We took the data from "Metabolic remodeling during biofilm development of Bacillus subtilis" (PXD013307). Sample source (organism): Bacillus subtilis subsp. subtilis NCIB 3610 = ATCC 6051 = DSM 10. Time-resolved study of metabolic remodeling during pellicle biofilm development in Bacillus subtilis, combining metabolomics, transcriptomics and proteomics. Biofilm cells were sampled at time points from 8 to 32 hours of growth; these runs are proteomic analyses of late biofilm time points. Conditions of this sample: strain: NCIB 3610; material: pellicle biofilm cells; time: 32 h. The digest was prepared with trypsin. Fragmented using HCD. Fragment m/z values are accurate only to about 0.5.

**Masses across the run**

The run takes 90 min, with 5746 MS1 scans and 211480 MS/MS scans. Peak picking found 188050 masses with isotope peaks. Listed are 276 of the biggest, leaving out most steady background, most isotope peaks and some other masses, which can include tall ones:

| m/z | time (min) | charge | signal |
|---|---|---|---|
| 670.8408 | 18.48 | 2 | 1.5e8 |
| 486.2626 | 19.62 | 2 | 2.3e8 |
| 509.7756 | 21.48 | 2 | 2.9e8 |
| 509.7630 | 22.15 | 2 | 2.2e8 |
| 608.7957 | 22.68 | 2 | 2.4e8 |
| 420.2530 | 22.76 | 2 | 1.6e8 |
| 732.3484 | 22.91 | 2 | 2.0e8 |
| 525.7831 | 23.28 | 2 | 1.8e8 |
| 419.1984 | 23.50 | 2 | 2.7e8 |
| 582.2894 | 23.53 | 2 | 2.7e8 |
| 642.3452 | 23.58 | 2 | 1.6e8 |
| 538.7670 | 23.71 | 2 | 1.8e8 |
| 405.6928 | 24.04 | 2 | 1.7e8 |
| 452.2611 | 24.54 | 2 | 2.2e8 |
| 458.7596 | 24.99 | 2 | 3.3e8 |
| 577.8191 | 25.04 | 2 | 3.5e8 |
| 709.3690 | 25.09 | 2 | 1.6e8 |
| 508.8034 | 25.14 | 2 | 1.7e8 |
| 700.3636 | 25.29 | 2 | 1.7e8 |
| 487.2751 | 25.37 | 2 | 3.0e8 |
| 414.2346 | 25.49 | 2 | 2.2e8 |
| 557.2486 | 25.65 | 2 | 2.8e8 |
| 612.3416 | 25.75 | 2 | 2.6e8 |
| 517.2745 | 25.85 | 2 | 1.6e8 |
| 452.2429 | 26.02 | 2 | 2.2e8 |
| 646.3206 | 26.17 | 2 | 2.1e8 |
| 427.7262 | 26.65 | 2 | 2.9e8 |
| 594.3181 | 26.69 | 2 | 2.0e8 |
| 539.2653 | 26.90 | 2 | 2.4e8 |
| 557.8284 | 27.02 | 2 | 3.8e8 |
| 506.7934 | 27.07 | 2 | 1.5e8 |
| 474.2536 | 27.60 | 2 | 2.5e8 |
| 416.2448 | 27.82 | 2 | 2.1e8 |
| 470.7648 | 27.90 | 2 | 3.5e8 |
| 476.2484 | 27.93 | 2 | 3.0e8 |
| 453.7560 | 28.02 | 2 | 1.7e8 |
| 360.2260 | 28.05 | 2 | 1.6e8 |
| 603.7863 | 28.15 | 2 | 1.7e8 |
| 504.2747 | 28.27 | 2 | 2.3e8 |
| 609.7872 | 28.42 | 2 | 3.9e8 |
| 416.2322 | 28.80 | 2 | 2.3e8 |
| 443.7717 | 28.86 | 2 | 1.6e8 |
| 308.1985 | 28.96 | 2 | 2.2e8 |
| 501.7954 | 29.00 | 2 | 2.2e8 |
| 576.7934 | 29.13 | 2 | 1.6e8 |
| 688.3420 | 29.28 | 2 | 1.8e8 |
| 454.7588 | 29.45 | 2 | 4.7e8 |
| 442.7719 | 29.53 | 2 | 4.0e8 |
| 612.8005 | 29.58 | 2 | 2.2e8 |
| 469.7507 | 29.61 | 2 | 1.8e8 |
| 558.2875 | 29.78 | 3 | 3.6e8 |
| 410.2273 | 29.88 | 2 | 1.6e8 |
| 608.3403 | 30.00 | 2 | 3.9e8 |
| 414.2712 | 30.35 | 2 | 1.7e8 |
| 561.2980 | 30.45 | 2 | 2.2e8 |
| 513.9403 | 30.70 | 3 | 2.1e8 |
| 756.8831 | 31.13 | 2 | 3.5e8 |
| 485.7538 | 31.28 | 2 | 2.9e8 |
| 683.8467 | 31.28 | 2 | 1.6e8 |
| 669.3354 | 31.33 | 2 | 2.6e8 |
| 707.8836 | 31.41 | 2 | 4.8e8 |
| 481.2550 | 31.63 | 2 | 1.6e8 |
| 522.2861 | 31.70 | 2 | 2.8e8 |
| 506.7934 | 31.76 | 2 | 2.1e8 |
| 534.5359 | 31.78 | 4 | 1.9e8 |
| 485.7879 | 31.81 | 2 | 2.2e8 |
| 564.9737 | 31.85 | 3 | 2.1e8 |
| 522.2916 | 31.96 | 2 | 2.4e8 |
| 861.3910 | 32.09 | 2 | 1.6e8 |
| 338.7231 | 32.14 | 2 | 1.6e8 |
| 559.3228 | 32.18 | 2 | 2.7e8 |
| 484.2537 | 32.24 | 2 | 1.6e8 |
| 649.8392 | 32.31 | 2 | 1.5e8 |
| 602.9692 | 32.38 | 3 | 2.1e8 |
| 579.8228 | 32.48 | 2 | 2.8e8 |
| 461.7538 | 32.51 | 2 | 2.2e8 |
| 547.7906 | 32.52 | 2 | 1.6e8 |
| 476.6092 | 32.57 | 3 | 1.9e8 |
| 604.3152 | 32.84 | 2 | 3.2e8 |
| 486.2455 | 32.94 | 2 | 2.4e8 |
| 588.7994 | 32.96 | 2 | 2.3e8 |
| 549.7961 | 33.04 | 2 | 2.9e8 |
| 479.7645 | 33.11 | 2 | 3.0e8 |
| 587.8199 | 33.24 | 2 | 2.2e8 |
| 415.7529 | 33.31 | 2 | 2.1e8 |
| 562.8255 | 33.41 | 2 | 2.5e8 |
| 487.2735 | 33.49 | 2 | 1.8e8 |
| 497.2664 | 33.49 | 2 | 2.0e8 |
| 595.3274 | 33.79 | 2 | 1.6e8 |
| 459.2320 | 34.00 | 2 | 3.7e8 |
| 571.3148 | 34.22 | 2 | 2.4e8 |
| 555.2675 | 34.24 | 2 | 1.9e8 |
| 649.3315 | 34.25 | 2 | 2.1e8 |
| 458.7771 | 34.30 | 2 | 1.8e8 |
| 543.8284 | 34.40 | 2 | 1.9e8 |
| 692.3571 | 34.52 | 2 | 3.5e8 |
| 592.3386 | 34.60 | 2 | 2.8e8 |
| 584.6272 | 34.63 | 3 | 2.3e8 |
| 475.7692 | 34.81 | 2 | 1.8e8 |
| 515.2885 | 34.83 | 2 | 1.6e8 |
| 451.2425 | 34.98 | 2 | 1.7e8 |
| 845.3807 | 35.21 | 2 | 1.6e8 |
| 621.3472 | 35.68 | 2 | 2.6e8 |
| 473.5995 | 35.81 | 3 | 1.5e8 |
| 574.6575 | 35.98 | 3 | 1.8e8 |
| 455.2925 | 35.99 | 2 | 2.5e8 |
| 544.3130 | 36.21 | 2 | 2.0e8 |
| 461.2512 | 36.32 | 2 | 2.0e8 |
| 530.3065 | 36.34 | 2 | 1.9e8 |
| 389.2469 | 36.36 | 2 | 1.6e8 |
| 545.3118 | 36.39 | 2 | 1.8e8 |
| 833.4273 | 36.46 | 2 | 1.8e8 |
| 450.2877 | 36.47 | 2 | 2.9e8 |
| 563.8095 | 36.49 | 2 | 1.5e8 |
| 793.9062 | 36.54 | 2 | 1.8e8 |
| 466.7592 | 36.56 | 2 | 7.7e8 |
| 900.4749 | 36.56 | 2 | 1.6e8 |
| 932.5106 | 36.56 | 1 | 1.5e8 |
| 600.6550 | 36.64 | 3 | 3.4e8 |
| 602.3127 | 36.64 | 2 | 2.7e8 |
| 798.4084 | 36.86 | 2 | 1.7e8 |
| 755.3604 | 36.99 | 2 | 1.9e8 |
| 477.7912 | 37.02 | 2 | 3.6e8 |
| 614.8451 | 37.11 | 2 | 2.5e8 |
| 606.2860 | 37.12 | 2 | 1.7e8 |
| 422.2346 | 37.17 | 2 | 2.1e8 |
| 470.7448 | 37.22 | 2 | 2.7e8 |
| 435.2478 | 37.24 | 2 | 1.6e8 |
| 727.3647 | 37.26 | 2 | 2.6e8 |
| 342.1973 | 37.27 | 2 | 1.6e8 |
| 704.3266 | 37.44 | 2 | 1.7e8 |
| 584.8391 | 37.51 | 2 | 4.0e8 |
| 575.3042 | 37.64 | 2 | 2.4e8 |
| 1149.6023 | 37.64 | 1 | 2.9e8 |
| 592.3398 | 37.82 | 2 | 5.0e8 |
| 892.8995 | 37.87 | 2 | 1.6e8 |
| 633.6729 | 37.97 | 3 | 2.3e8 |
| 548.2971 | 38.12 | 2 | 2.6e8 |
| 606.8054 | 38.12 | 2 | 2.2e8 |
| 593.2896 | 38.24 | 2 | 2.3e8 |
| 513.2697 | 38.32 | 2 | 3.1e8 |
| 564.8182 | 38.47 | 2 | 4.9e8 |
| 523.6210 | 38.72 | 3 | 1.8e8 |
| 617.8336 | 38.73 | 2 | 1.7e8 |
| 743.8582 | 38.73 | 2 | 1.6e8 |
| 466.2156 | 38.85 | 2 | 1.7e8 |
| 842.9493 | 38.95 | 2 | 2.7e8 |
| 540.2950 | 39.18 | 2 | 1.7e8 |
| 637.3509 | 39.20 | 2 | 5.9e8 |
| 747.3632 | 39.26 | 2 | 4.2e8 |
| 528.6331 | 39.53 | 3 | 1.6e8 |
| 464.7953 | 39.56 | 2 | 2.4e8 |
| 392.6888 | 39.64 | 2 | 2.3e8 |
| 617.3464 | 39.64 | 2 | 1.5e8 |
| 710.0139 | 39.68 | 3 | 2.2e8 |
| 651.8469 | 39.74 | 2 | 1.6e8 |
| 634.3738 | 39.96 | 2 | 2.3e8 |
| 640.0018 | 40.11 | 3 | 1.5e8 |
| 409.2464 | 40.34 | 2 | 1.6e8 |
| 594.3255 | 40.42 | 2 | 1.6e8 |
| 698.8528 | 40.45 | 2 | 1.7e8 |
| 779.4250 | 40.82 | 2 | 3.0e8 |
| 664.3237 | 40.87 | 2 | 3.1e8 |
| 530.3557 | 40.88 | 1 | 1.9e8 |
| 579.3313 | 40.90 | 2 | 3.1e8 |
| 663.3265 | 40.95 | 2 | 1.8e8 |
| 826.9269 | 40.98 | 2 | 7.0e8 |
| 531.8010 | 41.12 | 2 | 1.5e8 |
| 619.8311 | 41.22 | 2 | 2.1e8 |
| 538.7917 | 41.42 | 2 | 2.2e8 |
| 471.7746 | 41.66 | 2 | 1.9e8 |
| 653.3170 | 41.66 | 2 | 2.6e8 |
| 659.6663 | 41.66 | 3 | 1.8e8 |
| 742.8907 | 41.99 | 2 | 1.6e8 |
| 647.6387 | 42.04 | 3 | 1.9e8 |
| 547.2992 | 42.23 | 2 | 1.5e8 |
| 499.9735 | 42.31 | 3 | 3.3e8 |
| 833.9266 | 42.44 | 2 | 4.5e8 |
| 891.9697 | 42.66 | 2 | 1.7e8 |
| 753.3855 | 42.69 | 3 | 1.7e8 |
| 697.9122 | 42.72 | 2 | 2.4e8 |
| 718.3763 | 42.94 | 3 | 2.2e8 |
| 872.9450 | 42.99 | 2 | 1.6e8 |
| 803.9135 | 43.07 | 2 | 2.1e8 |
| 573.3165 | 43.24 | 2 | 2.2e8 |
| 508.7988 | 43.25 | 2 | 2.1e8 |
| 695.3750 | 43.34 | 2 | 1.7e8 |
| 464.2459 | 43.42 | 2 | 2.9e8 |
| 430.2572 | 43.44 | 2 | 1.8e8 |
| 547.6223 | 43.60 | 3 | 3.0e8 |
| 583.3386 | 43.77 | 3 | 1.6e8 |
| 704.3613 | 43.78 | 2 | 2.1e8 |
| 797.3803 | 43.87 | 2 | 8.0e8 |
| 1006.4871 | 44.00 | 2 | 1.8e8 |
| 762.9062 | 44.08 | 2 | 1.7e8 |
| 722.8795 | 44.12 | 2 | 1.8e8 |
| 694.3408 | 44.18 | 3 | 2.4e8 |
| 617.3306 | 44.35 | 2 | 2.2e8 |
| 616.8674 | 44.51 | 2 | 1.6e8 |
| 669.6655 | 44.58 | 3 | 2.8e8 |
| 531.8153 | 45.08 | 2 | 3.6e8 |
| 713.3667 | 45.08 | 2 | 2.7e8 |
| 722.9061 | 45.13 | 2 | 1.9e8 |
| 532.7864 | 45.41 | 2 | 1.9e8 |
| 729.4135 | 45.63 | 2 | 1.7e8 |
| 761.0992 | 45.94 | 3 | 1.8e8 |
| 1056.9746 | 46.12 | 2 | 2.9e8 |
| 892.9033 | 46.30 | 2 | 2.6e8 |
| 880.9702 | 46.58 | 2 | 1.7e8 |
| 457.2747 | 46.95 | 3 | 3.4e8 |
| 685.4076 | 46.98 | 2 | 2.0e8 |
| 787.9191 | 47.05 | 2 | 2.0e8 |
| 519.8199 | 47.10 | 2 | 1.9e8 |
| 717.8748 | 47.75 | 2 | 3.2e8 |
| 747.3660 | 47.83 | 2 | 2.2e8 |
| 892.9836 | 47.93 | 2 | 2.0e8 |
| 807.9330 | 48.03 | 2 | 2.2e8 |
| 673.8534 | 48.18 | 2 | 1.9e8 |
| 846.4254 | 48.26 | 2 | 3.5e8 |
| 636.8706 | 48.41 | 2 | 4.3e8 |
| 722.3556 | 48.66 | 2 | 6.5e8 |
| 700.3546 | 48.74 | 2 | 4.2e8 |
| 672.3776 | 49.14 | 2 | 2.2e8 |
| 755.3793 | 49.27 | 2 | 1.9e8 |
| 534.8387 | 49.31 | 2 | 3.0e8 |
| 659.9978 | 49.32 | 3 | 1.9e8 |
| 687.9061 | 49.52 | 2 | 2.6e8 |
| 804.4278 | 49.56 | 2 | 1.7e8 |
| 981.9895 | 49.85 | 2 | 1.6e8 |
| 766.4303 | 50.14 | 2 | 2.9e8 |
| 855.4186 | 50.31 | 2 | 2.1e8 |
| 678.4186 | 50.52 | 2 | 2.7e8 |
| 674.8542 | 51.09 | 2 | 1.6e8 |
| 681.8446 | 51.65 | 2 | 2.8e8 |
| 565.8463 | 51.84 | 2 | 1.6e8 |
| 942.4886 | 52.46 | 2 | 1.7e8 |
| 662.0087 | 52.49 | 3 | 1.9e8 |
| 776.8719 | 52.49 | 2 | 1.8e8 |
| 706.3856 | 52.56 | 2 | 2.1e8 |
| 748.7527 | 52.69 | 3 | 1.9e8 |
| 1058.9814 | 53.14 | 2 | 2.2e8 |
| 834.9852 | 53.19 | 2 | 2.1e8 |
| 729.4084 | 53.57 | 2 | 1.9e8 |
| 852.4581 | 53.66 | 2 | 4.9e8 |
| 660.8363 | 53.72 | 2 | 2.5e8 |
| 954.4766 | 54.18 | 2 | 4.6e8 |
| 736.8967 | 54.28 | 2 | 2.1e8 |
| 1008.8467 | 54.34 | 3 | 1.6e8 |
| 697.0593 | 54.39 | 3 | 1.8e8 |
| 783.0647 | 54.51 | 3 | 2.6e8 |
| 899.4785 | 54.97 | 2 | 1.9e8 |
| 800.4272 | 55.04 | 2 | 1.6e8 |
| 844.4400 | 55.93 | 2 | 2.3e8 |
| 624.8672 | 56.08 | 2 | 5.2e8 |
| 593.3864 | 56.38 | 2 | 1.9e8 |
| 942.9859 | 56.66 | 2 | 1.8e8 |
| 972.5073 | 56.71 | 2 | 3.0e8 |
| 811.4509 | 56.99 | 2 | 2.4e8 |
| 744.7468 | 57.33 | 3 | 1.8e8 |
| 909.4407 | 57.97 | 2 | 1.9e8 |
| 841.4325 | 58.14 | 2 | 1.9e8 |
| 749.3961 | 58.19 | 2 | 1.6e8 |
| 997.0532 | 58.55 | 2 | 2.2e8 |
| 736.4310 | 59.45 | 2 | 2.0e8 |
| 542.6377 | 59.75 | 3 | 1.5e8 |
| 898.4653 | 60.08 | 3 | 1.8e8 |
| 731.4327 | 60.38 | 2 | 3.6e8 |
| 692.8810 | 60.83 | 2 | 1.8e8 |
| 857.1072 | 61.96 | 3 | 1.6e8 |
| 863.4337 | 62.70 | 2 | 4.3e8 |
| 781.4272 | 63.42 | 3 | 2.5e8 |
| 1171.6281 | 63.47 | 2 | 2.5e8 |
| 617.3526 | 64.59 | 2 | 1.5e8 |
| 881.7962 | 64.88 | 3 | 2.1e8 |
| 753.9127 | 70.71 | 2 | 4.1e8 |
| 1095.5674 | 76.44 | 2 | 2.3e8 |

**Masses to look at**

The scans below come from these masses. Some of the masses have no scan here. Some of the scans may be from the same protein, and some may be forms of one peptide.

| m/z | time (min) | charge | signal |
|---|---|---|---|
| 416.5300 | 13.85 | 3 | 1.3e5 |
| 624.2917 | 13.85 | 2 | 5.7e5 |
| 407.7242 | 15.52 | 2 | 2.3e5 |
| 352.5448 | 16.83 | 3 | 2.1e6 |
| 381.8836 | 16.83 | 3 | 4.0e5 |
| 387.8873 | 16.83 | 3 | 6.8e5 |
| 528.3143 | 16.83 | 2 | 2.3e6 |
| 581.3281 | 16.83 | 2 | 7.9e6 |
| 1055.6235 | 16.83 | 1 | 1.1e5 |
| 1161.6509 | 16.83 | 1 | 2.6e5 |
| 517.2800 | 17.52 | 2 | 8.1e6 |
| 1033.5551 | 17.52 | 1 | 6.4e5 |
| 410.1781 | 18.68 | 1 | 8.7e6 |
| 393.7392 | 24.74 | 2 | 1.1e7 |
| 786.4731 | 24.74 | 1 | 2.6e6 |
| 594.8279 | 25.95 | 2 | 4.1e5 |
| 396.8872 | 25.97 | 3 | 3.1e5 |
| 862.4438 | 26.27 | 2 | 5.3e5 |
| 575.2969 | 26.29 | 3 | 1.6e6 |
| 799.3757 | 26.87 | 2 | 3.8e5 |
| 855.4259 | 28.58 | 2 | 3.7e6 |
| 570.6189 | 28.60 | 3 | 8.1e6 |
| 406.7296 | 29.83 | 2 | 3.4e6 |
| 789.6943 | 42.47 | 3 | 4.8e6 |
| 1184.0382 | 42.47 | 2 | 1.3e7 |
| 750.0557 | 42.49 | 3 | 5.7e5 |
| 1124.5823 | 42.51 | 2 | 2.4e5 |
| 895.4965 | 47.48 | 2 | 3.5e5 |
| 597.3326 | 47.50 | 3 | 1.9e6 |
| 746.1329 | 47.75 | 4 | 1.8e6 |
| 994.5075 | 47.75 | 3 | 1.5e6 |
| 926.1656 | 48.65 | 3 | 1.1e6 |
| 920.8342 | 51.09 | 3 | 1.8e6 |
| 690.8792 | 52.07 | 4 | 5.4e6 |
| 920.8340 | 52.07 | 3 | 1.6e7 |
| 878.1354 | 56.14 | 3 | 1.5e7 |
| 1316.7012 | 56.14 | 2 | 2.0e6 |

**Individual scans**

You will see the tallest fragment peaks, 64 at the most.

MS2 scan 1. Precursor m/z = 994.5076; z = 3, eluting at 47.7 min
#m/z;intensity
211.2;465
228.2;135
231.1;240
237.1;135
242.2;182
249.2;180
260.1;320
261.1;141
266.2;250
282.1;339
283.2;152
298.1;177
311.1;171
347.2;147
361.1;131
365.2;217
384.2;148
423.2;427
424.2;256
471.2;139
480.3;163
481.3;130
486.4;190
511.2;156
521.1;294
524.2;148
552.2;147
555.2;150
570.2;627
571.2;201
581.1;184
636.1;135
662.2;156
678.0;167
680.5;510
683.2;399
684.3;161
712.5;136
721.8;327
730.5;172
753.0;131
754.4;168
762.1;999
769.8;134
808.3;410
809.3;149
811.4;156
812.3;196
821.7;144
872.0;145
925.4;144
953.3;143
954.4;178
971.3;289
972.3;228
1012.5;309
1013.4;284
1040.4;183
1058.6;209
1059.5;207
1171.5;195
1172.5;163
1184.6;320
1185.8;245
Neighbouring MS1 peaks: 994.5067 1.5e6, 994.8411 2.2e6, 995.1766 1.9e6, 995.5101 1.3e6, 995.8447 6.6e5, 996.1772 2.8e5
Putative IDs:
1. KHVDTVQYSLGSGSPLAGGDSNGALFYIK, high, 99%
Ion assignments:
ion	m/z
y2	260.1
y3	423.2
y4	570.2
y5	683.2
y6	754.4
y7	811.4
y8	925.4
y9	1012.5
y11	1184.6
y15++	762.1
b2	266.2
b3	365.2
b4	480.3
b6	680.5
b7	808.3
b8	971.3
b8++	486.4
b9	1058.6
b10	1171.5
b14++	730.5
y2-H2O	242.2
b2-NH3	249.2
b3-H2O	347.2
b6-H2O	662.2
b9-H2O	1040.4
b15-H2O++	769.8
b5 or b17+++	581.1
y4 isotope	571.2
y5 isotope	684.3
b7 isotope	809.3
b8 isotope	972.3
b10 isotope	1172.5
y11 isotope	1185.8

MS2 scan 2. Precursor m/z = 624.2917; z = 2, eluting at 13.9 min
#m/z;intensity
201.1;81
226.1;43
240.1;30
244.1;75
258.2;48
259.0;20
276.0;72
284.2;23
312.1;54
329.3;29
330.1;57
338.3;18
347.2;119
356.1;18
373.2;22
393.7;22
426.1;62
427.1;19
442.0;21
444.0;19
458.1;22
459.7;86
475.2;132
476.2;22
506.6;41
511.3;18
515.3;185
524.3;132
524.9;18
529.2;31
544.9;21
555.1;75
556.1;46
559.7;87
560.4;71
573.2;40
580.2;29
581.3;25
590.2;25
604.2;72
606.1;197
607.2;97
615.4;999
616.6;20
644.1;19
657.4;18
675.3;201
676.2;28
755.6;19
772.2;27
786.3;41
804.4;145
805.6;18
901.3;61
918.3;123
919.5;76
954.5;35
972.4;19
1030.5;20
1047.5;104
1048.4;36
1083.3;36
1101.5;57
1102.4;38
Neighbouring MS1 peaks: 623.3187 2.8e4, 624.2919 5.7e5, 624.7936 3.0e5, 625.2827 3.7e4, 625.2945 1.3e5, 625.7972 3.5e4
Putative IDs:
1. EAENEAEKAEK, high, 99%
Ion assignments:
ion	m/z
y2	276.0
y3	347.2
y4	475.2
y5	604.2
y6	675.3
y7	804.4
y8	918.3
y8++	459.7
y9	1047.5
y9++	524.3
y10++	559.7
b2	201.1
b5	573.2
b8	901.3
b9	972.4
y2-H2O	258.2
y4-NH3	458.1
y7-H2O	786.3
y9-NH3	1030.5
y9-H2O++	515.3
b3-H2O	312.1
b4-H2O	426.1
b5-H2O	555.1
b9-H2O	954.5
b10-H2O	1083.3
prec-H2O++	615.4
y4 isotope	476.2
y6 isotope	676.2
y8 isotope	919.5
y9 isotope	1048.4

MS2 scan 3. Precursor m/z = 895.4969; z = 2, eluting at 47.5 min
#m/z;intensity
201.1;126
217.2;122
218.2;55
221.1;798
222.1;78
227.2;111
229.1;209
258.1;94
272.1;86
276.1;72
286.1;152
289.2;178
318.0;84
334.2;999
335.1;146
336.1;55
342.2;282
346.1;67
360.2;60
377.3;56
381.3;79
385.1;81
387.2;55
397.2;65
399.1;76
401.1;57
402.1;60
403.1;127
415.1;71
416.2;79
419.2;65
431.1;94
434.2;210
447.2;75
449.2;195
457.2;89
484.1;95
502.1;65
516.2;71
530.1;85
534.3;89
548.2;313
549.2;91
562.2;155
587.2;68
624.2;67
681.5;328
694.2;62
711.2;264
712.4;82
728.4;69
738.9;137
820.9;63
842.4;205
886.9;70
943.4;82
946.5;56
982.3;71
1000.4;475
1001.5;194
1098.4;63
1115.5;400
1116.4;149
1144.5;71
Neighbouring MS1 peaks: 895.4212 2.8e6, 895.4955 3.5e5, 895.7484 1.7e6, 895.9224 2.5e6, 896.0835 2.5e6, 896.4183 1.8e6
Putative IDs:
1. VVDDSIVVIENIYRR, fairly high, 90%
Ion assignments:
ion	m/z
y11++	681.5
y12++	738.9
b5	516.2
b7	728.4
y7-NH3	946.5
y9-NH3	1144.5
a3	286.1
a4	401.1

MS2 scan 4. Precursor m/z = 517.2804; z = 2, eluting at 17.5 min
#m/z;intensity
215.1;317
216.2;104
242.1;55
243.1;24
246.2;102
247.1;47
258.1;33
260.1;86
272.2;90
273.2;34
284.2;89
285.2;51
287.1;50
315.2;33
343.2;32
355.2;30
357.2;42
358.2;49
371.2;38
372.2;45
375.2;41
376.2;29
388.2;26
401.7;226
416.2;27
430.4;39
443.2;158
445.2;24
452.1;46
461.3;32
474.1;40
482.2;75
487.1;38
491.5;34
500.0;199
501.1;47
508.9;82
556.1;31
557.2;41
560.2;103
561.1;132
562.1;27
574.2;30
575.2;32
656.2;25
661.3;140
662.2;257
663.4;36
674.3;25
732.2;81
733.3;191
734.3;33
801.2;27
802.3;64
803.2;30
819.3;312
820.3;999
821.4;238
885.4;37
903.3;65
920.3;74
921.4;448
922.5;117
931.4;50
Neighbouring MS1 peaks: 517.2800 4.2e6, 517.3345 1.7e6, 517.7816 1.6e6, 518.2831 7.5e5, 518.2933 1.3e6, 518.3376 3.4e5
Putative IDs:
1. ITSATGQEVK, high, 99%
Ion assignments:
ion	m/z
y2	246.2
y3	375.2
y5	560.2
y6	661.3
y7	732.2
y8	819.3
y9	920.3
b2	215.1
b5	474.1
y3-H2O	357.2
y8-H2O	801.2
y8-NH3	802.3
y9-NH3	903.3
prec-NH3++	508.9
y8-NH3 isotope	803.2

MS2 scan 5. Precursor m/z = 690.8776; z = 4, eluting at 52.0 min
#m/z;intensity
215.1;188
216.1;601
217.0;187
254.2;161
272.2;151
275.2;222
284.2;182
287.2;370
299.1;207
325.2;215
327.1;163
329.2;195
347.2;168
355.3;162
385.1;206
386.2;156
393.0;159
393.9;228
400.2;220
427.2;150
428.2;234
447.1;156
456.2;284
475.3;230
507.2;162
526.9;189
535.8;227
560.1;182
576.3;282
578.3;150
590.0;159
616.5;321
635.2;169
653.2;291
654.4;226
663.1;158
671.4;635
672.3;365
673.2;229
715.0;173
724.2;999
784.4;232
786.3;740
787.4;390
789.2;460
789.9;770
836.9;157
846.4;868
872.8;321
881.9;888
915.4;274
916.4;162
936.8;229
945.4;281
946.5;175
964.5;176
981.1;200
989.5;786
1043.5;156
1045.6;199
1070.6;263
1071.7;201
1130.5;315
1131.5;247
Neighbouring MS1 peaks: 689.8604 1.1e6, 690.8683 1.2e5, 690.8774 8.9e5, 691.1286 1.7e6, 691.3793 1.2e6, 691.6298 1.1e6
Putative IDs:
1. LGLTASQISQALMSQTSQEPLTTVKK, high, 99%
Ion assignments:
ion	m/z
y2	275.2
y4	475.3
y5	576.3
y7	786.3
y7++	393.9
y8	915.4
y9	1043.5
y10	1130.5
y11++	616.5
y13++	724.2
y14++	789.2
y15++	846.4
y16++	881.9
y17++	945.4
y19++	1045.6
b3	284.2
b4	385.1
b5	456.2
b7	671.4
b8	784.4
b11	1070.6
y13-H2O++	715.0
a5	428.2
b7 isotope	672.3
y7 isotope	787.4
y8 isotope	916.4
b11 isotope	1071.7
y10 isotope	1131.5

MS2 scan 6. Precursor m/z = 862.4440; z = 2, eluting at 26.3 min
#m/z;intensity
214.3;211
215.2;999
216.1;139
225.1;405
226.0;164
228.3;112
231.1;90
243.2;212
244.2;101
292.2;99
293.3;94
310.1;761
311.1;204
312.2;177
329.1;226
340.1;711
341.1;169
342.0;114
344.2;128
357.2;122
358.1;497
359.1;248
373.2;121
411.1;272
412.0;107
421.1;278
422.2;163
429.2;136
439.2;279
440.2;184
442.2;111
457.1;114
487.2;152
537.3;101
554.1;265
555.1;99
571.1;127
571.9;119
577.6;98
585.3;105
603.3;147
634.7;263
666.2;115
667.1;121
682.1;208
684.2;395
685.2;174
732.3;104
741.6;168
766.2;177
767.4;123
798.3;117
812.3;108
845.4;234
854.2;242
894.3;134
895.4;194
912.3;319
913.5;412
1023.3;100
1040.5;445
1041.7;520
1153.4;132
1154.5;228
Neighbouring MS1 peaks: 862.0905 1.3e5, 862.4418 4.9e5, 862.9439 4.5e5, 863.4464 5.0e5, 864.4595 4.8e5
Putative IDs:
1. ELDVNIKTEKDEYK, high, 99%
Ion assignments:
ion	m/z
y2	310.1
y5	682.1
y7	912.3
y8	1040.5
y9	1153.4
y12++	741.6
b2	243.2
b3	358.1
b4	457.1
b5	571.1
b6	684.2
b7	812.3
b8	913.5
y3-H2O	421.1
y7-H2O	894.3
b2-H2O	225.1
b3-H2O	340.1
b6-H2O	666.2
a2	215.2
a4	429.2
y3 or b4-H2O	439.2
y4 or b5-NH3	554.1
b8-H2O or y7-NH3	895.4
b6 isotope	685.2

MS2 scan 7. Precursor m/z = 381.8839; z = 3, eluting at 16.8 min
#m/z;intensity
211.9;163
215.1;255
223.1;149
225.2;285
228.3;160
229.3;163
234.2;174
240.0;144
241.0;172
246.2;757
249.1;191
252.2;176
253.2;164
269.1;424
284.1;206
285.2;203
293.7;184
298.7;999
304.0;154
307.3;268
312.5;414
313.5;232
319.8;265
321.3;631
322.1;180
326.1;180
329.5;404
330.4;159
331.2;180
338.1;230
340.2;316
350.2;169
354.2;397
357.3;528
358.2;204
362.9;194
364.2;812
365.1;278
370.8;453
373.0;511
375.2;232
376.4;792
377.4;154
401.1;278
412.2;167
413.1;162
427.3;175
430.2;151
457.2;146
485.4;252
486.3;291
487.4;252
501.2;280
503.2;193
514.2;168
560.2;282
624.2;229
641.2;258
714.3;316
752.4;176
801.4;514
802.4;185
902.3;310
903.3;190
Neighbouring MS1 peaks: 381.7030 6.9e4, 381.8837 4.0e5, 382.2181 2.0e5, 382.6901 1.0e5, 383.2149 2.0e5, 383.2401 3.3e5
Relative to scan 4, the neutral mass is about 110.08 Da heavier. Recurring here: scan 4's y2, y3 and y5.
Putative IDs:
1. KITSAT[-18.0106]GQEVK, medium, 80%
2. KITS[-18.0106]ATGQEVK, very low, 5%
Ion assignments, assuming the first:
ion	m/z
y2	246.2
y3	375.2
y4	503.2
y5	560.2
y7	714.3
y8	801.4
y8++	401.1
y9	902.3
b4	430.2
b5	501.2
b7	641.2
b7++	321.3
b4-H2O	412.2
y8 isotope	802.4
y9 isotope	903.3

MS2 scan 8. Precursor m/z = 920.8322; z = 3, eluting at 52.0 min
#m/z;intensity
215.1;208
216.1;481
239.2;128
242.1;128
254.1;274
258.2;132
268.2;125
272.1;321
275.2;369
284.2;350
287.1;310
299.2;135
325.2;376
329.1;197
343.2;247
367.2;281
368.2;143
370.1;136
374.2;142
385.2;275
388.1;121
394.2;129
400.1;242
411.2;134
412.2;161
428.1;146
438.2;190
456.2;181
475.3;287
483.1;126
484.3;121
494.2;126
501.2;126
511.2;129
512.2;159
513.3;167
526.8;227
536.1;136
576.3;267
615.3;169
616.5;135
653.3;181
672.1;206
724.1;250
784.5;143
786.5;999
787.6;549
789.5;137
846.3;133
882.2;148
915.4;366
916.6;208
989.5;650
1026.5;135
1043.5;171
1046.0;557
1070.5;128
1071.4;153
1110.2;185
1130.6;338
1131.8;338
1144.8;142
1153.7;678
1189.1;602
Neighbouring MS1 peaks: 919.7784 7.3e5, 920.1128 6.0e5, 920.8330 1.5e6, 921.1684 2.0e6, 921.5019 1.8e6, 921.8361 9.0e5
The same neutral mass as scan 5, at another charge and at about the same time. Shared peaks include scan 5's y5, y7, y9, y10, y11++, y13++, y14++ and y19++.
Putative IDs:
1. LGLTASQISQALMSQTSQEPLTTVKK, high, 99%
Ion assignments:
ion	m/z
y2	275.2
y3	374.2
y4	475.3
y5	576.3
y7	786.5
y9	1043.5
y10	1130.6
y11++	616.5
y13++	724.1
y13+++	483.1
y14++	789.5
y18++	989.5
y19++	1046.0
y22++	1189.1
b3	284.2
b4	385.2
b5	456.2
b6++	272.1
b8	784.5
b11	1070.5
y2-NH3	258.2
b4-H2O	367.2
b5-H2O	438.2
b7-H2O	653.3
y7 isotope	787.6

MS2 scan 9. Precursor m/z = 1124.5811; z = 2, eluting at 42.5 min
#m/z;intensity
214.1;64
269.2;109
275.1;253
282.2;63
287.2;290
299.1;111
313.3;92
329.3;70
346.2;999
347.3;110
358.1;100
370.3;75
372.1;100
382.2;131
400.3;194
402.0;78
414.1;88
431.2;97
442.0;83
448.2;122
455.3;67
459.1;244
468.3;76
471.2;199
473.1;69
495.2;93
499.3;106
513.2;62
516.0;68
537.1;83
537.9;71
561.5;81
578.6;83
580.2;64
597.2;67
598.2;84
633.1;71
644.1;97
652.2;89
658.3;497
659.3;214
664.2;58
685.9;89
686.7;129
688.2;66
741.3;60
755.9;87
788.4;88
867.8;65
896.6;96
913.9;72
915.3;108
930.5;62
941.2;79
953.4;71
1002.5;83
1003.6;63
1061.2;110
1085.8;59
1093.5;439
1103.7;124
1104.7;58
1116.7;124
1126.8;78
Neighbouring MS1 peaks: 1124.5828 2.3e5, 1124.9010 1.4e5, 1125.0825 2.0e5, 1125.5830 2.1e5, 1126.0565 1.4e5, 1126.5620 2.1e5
Putative IDs:
1. ASQISQALMSQTSQEPLTTVK, high, 99%
Ion assignments:
ion	m/z
y4	448.2
y5	561.5
y6	658.3
y9	1002.5
y10	1103.7
b3	287.2
b4	400.3
b9	930.5
y3-H2O	329.3
y10-H2O	1085.8
b3-H2O	269.2
b4-H2O	382.2
b6-H2O	597.2
b6-NH3	598.2
a4	372.1
a5	459.1
y6 isotope	659.3
y9 isotope	1003.6
y10 isotope	1104.7

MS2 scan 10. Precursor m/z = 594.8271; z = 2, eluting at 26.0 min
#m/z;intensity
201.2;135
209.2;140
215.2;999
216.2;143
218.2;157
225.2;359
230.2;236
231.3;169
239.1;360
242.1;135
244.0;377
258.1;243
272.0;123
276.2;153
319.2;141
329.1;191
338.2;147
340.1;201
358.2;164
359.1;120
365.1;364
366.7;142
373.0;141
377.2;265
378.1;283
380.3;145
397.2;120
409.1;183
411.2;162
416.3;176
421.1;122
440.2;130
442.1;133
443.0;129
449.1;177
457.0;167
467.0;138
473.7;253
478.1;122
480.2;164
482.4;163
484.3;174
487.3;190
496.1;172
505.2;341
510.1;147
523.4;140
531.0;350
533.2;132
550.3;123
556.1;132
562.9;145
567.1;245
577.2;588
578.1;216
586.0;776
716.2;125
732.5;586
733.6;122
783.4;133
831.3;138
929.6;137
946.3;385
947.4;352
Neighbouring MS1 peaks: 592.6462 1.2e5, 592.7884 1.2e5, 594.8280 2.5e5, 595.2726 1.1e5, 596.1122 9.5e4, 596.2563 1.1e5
Against scan 6, this peptide measures about 535.23 Da lighter. The peaks in common include that scan's b3 and b4. Moved by the same mass: that scan's y7 to 377.2 (y3 here), y8 to 505.2 (y4 here).
Putative IDs:
1. ELDVNIKTEK, high, 99%
Ion assignments:
ion	m/z
y2	276.2
y3	377.2
y4	505.2
y6	732.5
y7	831.3
y7++	416.3
y8	946.3
b3	358.2
b4	457.0
y2-H2O	258.1
y4-H2O	487.3
b2-H2O	225.2
b3-H2O	340.1
a2	215.2
prec-H2O++	586.0
y6 isotope	733.6

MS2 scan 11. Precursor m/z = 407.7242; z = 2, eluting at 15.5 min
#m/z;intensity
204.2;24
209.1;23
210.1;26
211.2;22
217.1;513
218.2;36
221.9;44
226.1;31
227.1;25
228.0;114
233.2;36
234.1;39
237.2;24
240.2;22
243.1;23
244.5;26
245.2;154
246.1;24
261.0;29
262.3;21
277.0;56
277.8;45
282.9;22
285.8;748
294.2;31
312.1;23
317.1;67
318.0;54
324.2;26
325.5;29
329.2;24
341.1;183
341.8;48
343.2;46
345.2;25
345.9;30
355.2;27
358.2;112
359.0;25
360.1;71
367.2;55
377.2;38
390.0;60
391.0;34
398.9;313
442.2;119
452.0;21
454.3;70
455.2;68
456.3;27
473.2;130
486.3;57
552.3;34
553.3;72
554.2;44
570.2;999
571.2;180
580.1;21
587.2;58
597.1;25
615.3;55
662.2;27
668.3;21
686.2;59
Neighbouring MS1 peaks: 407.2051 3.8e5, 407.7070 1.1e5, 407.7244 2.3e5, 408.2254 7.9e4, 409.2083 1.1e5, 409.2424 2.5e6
Putative IDs:
1. DEPLRGK, high, 98%
Ion assignments:
ion	m/z
y2	204.2
y3	360.1
y4	473.2
y5	570.2
y5++	285.8
b2	245.2
b6	668.3
y6-H2O++	341.1
a2	217.1
prec-H2O++	398.9
y5 isotope	571.2

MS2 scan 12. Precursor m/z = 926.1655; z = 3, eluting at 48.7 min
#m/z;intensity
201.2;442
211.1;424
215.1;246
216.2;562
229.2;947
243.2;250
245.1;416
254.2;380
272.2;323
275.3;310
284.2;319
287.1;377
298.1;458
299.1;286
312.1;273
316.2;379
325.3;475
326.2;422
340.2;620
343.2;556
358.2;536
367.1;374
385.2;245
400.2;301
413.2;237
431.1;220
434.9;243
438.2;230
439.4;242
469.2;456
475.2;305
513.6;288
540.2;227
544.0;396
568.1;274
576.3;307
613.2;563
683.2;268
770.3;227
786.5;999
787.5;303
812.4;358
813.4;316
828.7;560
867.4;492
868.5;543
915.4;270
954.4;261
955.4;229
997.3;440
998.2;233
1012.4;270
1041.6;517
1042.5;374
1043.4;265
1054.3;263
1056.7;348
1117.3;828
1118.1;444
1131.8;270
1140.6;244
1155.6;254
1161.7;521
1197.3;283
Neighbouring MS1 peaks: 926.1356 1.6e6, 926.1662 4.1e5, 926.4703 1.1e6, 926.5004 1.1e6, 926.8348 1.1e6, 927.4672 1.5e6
Relative to scan 5, this peptide measures about 15.99 Da heavier. The peaks in common include scan 5's b3, b4, y2, y4, y5, y7 and y8.
Putative IDs:
1. LGLTASQISQALM[+15.9949]SQTSQEPLTTVKK, fairly high, 90%
Ion assignments:
ion	m/z
y2	275.3
y4	475.2
y5	576.3
y7	786.5
y8	915.4
y18++	997.3
b3	284.2
b4	385.2
b17++	867.4
b5-H2O	438.2
a12	1155.6
y7 isotope	787.5

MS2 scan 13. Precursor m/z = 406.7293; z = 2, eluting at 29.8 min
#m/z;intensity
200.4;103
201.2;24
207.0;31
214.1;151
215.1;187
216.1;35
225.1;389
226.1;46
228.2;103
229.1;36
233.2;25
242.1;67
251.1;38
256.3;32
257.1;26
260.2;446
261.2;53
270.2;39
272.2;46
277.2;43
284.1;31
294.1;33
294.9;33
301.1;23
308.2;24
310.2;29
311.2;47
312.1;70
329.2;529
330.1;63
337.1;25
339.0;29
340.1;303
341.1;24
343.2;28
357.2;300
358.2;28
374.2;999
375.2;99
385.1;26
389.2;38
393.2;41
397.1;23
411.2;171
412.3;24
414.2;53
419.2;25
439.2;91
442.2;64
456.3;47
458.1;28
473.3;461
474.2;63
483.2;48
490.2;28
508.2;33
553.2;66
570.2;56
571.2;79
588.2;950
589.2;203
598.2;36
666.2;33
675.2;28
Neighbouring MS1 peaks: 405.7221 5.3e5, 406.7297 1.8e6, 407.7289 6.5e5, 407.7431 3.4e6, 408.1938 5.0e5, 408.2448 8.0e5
Putative IDs:
1. E[-18.0106]LDVNIK, fairly high, 85%
Ion assignments:
ion	m/z
y2	260.2
y3	374.2
y4	473.3
y5	588.2
b2	225.1
b3	340.1
b4	439.2
b5	553.2
y2-H2O	242.1
y3-NH3	357.2
y4-NH3	456.3
y5-NH3	571.2
b2-H2O	207.0
a3	312.1
a4	411.2
y3-NH3 isotope	358.2
y3 isotope	375.2
y4 isotope	474.2
y5 isotope	589.2

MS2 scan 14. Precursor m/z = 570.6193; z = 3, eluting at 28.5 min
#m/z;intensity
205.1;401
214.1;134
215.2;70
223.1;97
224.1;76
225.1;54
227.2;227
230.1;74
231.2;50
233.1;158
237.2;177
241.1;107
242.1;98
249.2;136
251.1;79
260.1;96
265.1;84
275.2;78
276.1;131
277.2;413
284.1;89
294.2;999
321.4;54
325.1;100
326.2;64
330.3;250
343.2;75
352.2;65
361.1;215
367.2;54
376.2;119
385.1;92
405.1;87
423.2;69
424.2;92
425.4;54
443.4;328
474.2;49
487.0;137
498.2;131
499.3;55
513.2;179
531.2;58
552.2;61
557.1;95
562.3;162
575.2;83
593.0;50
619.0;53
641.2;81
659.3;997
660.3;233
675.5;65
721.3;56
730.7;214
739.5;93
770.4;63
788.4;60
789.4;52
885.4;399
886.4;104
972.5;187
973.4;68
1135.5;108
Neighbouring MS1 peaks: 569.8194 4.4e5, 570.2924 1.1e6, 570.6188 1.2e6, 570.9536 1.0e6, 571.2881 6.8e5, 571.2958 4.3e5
Putative IDs:
1. TMQLTYSPEPGETKK, low, 50%
2. TMQITYSPEPGETKK, low, 50%
Ion assignments, assuming the first:
ion	m/z
y2	275.2
y3	376.2
y5	562.3
y6	659.3
y6++	330.3
y7	788.4
y8	885.4
y8++	443.4
y9	972.5
y9++	487.0
y9+++	325.1
y10	1135.5
y11++	619.0
y12++	675.5
y13++	739.5
b2	233.1
b3	361.1
b4	474.2
b5	575.2
y6-H2O	641.2
y7-H2O	770.4
b3-H2O	343.2
b6-NH3	721.3
a2	205.1
y6 isotope	660.3
y8 isotope	886.4
y9 isotope	973.4

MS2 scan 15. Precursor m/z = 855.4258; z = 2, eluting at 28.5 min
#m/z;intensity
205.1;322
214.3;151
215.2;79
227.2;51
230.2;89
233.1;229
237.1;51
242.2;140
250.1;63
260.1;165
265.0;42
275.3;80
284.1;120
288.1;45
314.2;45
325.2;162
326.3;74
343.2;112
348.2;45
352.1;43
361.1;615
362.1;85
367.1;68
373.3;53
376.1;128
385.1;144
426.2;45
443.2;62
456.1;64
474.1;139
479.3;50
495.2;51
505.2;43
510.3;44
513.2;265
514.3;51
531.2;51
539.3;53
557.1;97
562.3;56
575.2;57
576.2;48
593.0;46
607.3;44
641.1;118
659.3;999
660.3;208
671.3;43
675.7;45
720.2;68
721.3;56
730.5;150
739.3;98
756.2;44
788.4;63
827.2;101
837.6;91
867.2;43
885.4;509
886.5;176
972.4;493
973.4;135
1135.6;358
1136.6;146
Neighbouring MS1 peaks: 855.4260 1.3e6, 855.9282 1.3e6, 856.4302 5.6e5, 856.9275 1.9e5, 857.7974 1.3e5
Putative IDs:
1. TMQLTYSPEPGETKK, low, 50%
2. TMQITYSPEPGETKK, low, 50%
Ion assignments, assuming the first:
ion	m/z
y2	275.3
y3	376.1
y4	505.2
y5	562.3
y6	659.3
y7	788.4
y8	885.4
y8++	443.2
y9	972.4
y10	1135.6
y13++	739.3
b2	233.1
b3	361.1
b4	474.1
b5	575.2
y13-H2O++	730.5
b3-H2O	343.2
b4-H2O	456.1
b5-H2O	557.1
b6-H2O	720.2
a2	205.1
b3 isotope	362.1
y6 isotope	660.3
y8 isotope	886.5
y9 isotope	973.4
y10 isotope	1136.6

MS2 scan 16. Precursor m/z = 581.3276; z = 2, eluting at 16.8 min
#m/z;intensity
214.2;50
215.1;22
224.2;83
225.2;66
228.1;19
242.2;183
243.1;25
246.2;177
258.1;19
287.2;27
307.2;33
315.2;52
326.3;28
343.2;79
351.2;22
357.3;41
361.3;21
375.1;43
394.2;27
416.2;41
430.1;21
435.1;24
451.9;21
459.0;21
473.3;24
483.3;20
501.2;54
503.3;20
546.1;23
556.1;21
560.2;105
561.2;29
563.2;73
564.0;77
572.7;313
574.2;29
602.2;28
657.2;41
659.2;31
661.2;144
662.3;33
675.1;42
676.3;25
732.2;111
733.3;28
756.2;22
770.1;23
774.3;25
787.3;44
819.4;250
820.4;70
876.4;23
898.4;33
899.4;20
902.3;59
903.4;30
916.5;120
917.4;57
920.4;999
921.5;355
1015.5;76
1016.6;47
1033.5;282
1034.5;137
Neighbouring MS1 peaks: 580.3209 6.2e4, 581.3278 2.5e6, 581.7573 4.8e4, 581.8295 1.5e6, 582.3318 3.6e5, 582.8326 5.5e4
Compared with scan 4, the neutral mass is about 128.09 Da heavier. Shared peaks include that scan's y2, y3, y5, y6, y7, y8 and y9. Shifted by that mass: that scan's b2 to 343.2 (b3 here), b5 to 602.2 (b6 here).
Putative IDs:
1. KITSATGQEVK, high, 99%
Ion assignments:
ion	m/z
y2	246.2
y3	375.1
y4	503.3
y5	560.2
y6	661.2
y7	732.2
y8	819.4
y9	920.4
y10	1033.5
b2	242.2
b3	343.2
b4	430.1
b5	501.2
b6	602.2
b7	659.2
b8	787.3
b9	916.5
y2-H2O	228.1
y9-H2O	902.3
b2-H2O	224.2
b3-NH3	326.3
b5-H2O	483.3
b9-H2O	898.4
a2	214.2
a3	315.2
prec-H2O++	572.7
y5 isotope	561.2
y6 isotope	662.3
y7 isotope	733.3
y8 isotope	820.4
b9 isotope	917.4
y9 isotope	921.5
y10 isotope	1034.5

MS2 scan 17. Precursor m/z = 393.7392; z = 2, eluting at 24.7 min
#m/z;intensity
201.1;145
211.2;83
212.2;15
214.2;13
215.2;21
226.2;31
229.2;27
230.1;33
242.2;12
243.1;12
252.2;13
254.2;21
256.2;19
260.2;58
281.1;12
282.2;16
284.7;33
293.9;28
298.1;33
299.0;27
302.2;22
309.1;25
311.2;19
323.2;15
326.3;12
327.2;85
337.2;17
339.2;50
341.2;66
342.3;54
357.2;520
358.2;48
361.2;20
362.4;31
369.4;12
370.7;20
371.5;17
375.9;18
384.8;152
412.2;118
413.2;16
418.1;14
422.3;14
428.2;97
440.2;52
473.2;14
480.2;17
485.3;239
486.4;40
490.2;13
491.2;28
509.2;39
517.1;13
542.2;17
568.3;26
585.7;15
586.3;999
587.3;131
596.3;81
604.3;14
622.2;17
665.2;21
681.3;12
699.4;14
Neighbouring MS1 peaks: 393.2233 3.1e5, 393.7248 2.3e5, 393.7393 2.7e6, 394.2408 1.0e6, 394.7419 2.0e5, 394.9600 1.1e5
Putative IDs:
1. SLTGAPIK, high, 99%
Ion assignments:
ion	m/z
y2	260.2
y3	357.2
y4	428.2
y5	485.3
y6	586.3
b2	201.1
b3	302.2
y3-H2O	339.2
y6-H2O	568.3
b4-H2O	341.2
b5-H2O	412.2
b6-H2O	509.2
prec-H2O++	384.8
y3 isotope	358.2
b5-H2O isotope	413.2
y5 isotope	486.4
y6 isotope	587.3

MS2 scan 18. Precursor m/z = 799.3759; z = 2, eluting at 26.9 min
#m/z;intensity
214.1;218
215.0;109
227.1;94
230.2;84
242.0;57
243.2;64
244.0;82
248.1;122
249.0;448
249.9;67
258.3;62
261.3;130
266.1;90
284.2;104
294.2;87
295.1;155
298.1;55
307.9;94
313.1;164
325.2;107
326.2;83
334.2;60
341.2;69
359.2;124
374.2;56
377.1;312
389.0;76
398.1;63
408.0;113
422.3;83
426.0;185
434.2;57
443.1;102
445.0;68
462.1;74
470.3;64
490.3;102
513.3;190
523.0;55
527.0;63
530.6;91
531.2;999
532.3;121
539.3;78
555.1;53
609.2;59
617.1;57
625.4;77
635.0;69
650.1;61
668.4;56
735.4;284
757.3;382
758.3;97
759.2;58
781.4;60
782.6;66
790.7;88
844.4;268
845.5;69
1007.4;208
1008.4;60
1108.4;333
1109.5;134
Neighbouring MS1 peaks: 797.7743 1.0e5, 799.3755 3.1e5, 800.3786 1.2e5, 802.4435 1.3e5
Putative IDs:
1. TM[+15.9949]QLTYSPEPGETK, low, 50%
2. TM[+15.9949]QITYSPEPGETK, low, 50%
Ion assignments, assuming the first:
ion	m/z
y2	248.1
y4	434.2
y5	531.2
y7	757.3
y8	844.4
y9	1007.4
y10	1108.4
b2	249.0
b4	490.3
y3-H2O or b3-H2O	359.2
b3 or y3	377.1
y5 isotope	532.3
y7 isotope	758.3
y8 isotope	845.5
y9 isotope	1008.4
y10 isotope	1109.5

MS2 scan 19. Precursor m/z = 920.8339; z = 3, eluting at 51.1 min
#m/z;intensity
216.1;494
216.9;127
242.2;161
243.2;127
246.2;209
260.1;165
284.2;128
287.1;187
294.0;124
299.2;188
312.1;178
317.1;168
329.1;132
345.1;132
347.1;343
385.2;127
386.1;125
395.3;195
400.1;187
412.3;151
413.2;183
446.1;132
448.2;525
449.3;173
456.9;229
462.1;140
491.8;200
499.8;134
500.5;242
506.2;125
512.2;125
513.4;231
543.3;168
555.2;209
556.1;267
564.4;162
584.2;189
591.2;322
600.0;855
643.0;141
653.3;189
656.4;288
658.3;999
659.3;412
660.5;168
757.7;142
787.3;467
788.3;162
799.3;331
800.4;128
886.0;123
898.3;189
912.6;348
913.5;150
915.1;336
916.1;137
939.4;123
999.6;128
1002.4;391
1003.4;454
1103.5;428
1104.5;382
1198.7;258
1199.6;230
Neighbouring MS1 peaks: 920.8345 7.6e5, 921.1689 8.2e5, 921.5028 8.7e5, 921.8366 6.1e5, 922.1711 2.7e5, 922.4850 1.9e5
Relative to scan 9, the neutral mass is about 512.33 Da heavier. Recurring here: that scan's y4, y6, y9 and y10. Shifted by that mass: scan 9's b3 to 799.3 (b8 here), b4 to 912.6 (b9 here).
Putative IDs:
1. KLGLTASQISQALMSQTSQEPLTTVK, high, 99%
Ion assignments:
ion	m/z
y2	246.2
y3	347.1
y4	448.2
y6	658.3
y7	787.3
y9	1002.4
y10	1103.5
b2	242.2
b3	299.2
b4	412.3
b5	513.4
b6	584.2
b8	799.3
b8++	400.1
b9	912.6
b9++	456.9
b10	999.6
b10++	500.5
b11++	564.4
b12++	600.0
b13++	656.4
y5-H2O	543.3
y8-NH3	898.3
b7-H2O	653.3
b12 or b23-H2O++	1198.7
y4 isotope	449.3
y6 isotope	659.3
y7 isotope	788.3
b8 isotope	800.4
b9 isotope	913.5

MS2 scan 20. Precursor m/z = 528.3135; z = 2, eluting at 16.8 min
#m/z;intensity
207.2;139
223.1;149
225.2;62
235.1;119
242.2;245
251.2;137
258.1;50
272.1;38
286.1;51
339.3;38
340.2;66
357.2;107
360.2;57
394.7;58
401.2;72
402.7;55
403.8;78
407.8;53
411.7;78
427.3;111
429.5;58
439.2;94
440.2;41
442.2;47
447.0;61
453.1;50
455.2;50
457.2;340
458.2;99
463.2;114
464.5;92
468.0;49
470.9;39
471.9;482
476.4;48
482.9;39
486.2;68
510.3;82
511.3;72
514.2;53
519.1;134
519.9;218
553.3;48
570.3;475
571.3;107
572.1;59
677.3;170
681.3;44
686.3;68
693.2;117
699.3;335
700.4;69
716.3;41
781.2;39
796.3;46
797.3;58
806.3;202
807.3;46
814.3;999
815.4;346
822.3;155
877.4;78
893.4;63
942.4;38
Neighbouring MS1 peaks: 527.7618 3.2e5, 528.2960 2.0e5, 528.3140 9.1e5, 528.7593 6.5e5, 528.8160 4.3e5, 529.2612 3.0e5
Relative to scan 11, the neutral mass is about 241.18 Da heavier. The peaks in common include that scan's y3 and y5. Moved by the same mass: scan 11's b2 to 486.2 (b4 here).
Putative IDs:
1. LKDEPLRGK, high, 99%
Ion assignments:
ion	m/z
y3	360.2
y5	570.3
y6	699.3
y7	814.3
y8	942.4
y8++	471.9
b2	242.2
b3	357.2
b4	486.2
y5-NH3	553.3
y6-H2O	681.3
y7-H2O	796.3
y7-NH3	797.3
b2-NH3	225.2
b3-H2O	339.3
b3-NH3	340.2
prec-H2O++	519.1
y5 isotope	571.3
y6 isotope	700.4
y7 isotope	815.4

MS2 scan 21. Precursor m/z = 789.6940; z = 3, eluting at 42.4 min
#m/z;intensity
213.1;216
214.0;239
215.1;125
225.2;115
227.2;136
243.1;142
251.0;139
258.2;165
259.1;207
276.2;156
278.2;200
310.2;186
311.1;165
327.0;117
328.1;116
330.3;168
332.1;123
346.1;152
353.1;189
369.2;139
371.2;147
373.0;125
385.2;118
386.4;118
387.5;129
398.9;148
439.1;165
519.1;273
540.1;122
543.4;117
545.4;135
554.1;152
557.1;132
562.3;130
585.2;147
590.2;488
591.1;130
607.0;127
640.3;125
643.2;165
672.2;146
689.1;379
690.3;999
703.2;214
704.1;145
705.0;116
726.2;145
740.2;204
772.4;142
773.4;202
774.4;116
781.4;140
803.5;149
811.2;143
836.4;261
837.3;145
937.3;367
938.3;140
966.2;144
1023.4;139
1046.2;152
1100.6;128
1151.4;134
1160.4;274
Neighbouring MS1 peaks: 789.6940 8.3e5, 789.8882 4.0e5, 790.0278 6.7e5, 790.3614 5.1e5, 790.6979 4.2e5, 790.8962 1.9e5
Putative IDs:
1. NVNSGLSSTYDEYTFVADQEK, high, 99%
Ion assignments:
ion	m/z
y2	276.2
y4	519.1
y5	590.2
y6	689.1
y7	836.4
y8	937.3
b2	214.0
b6	585.2
b7	672.2
b10	1023.4
y2-NH3	259.1
y5 isotope	591.1
y7 isotope	837.3
y8 isotope	938.3

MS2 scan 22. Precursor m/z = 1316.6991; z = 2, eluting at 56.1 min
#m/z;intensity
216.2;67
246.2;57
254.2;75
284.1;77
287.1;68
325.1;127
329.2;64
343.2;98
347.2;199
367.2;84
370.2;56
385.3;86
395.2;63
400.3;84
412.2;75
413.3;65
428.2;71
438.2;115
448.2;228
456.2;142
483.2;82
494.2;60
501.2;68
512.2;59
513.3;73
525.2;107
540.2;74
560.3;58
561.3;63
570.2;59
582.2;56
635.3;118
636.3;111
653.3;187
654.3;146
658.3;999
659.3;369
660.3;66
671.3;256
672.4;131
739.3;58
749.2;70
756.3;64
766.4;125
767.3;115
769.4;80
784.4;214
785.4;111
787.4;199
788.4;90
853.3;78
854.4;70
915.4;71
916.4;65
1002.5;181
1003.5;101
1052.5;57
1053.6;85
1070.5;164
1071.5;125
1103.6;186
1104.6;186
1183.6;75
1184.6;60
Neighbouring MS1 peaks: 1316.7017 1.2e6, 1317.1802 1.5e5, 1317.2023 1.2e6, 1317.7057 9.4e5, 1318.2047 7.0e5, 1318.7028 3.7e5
Relative to scan 8, the neutral mass is about 128.09 Da lighter. Shared peaks include scan 8's b3, b4, b5, b8 and b11. Moved by the same mass: scan 8's y3 to 246.2 (y2 here), y4 to 347.2 (y3 here), y5 to 448.2 (y4 here), y7 to 658.3 (y6 here), y9 to 915.4 (y8 here).
Putative IDs:
1. LGLTASQISQALMSQTSQEPLTTVK, high, 99%
Ion assignments:
ion	m/z
y2	246.2
y3	347.2
y4	448.2
y5	561.3
y6	658.3
y7	787.4
y8	915.4
y9	1002.5
y10	1103.6
b3	284.1
b4	385.3
b5	456.2
b7	671.3
b8	784.4
b11	1070.5
b12	1183.6
y3-H2O	329.2
y7-H2O	769.4
b4-H2O	367.2
b5-H2O	438.2
b6-H2O	525.2
b7-H2O	653.3
b8-H2O	766.4
b9-H2O	853.3
b11-H2O	1052.5
b11-NH3	1053.6
a5	428.2
a8	756.3
y6 isotope	659.3
b7 isotope	672.4
b8 isotope	785.4
y7 isotope	788.4
y9 isotope	1003.5
b11 isotope	1071.5
b12 isotope	1184.6

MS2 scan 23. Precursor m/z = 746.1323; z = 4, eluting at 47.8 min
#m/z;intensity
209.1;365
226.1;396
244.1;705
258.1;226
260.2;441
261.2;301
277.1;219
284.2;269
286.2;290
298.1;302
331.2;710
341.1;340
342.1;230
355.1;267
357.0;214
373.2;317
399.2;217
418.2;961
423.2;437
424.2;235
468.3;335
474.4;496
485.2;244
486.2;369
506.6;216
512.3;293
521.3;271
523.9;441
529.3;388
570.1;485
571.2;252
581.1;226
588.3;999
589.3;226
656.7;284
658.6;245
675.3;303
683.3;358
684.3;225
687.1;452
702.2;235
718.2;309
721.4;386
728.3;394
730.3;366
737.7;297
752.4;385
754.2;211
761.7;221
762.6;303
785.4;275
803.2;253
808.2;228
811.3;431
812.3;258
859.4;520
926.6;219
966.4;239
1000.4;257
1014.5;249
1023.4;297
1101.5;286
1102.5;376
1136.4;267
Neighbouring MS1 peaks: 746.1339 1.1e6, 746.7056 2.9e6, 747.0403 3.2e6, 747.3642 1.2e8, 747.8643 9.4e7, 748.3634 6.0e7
The same neutral mass as scan 1, in a different charge state and at about the same time. Recurring here: scan 1's b14++, y2, y3, y4, y5, y6, y7 and y15++.
Putative IDs:
1. KHVDTVQYSLGSGSPLAGGDSNGALFYIK, high, 99%
Ion assignments:
ion	m/z
y2	260.2
y3	423.2
y4	570.1
y5	683.3
y6	754.2
y7	811.3
y9++	506.6
y13++	656.7
y15++	761.7
b7	808.2
b8++	486.2
b12++	658.6
b14++	730.3
b5 or b17+++	581.1
y7 isotope	812.3

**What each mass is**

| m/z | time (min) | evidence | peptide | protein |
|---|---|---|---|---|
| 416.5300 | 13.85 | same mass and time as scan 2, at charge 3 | EAENEAEKAEK | swrC |
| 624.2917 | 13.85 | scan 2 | EAENEAEKAEK | swrC |
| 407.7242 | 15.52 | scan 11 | DEPLRGK | swrC |
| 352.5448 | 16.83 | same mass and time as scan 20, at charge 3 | LKDEPLRGK | swrC |
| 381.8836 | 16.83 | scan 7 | KITSAT[-18.0106]GQEVK (site uncertain) | swrC |
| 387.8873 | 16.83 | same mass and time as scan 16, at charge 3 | KITSATGQEVK | swrC |
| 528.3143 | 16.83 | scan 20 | LKDEPLRGK | swrC |
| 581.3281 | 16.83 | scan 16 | KITSATGQEVK | swrC |
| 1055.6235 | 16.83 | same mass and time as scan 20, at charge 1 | LKDEPLRGK | swrC |
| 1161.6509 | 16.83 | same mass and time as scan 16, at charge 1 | KITSATGQEVK | swrC |
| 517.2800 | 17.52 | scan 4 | ITSATGQEVK | swrC |
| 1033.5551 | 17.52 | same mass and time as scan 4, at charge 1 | ITSATGQEVK | swrC |
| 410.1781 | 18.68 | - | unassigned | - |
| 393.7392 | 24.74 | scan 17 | SLTGAPIK | swrC |
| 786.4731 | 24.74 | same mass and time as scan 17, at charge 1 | SLTGAPIK | swrC |
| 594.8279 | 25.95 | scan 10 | ELDVNIKTEK | swrC |
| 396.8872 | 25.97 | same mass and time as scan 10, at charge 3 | ELDVNIKTEK | swrC |
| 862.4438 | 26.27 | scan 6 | ELDVNIKTEKDEYK | swrC |
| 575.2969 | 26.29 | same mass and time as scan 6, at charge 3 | ELDVNIKTEKDEYK | swrC |
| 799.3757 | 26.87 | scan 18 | TM[+15.9949]QLTYSPEPGETK (I or L uncertain) | swrC |
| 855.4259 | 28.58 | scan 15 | TMQLTYSPEPGETKK (I or L uncertain) | swrC |
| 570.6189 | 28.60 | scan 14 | TMQLTYSPEPGETKK (I or L uncertain) | swrC |
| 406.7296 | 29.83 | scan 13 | E[-18.0106]LDVNIK | swrC |
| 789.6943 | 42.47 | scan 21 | NVNSGLSSTYDEYTFVADQEK | swrC |
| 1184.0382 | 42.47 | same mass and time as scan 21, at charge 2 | NVNSGLSSTYDEYTFVADQEK | swrC |
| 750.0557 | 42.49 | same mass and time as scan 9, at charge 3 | ASQISQALMSQTSQEPLTTVK | swrC |
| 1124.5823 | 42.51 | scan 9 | ASQISQALMSQTSQEPLTTVK | swrC |
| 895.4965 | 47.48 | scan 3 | VVDDSIVVIENIYRR | swrC |
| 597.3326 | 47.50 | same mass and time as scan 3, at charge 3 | VVDDSIVVIENIYRR | swrC |
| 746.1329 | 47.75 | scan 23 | KHVDTVQYSLGSGSPLAGGDSNGALFYIK | swrC |
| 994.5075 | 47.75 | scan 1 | KHVDTVQYSLGSGSPLAGGDSNGALFYIK | swrC |
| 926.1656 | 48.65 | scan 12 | LGLTASQISQALM[+15.9949]SQTSQEPLTTVKK | swrC |
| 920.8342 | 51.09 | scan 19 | KLGLTASQISQALMSQTSQEPLTTVK | swrC |
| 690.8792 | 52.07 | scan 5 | LGLTASQISQALMSQTSQEPLTTVKK | swrC |
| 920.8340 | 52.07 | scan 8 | LGLTASQISQALMSQTSQEPLTTVKK | swrC |
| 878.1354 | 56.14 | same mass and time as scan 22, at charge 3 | LGLTASQISQALMSQTSQEPLTTVK | swrC |
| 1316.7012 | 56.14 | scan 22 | LGLTASQISQALMSQTSQEPLTTVK | swrC |

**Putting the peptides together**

- Scans 1, 2, 3, 4, 5, 6, 7, 8, 9, 10, 11, 12, 13, 14, 15, 16, 17, 18, 19, 20, 21, 22 and 23: 18 peptides of Swarming motility protein SwrC (swrC, O31501). These scans cover residues 431-445, 448-456, 528-535, 592-617, 623-651, 724-744, 747-773, 777-790 and 799-809 of its 1052 residues.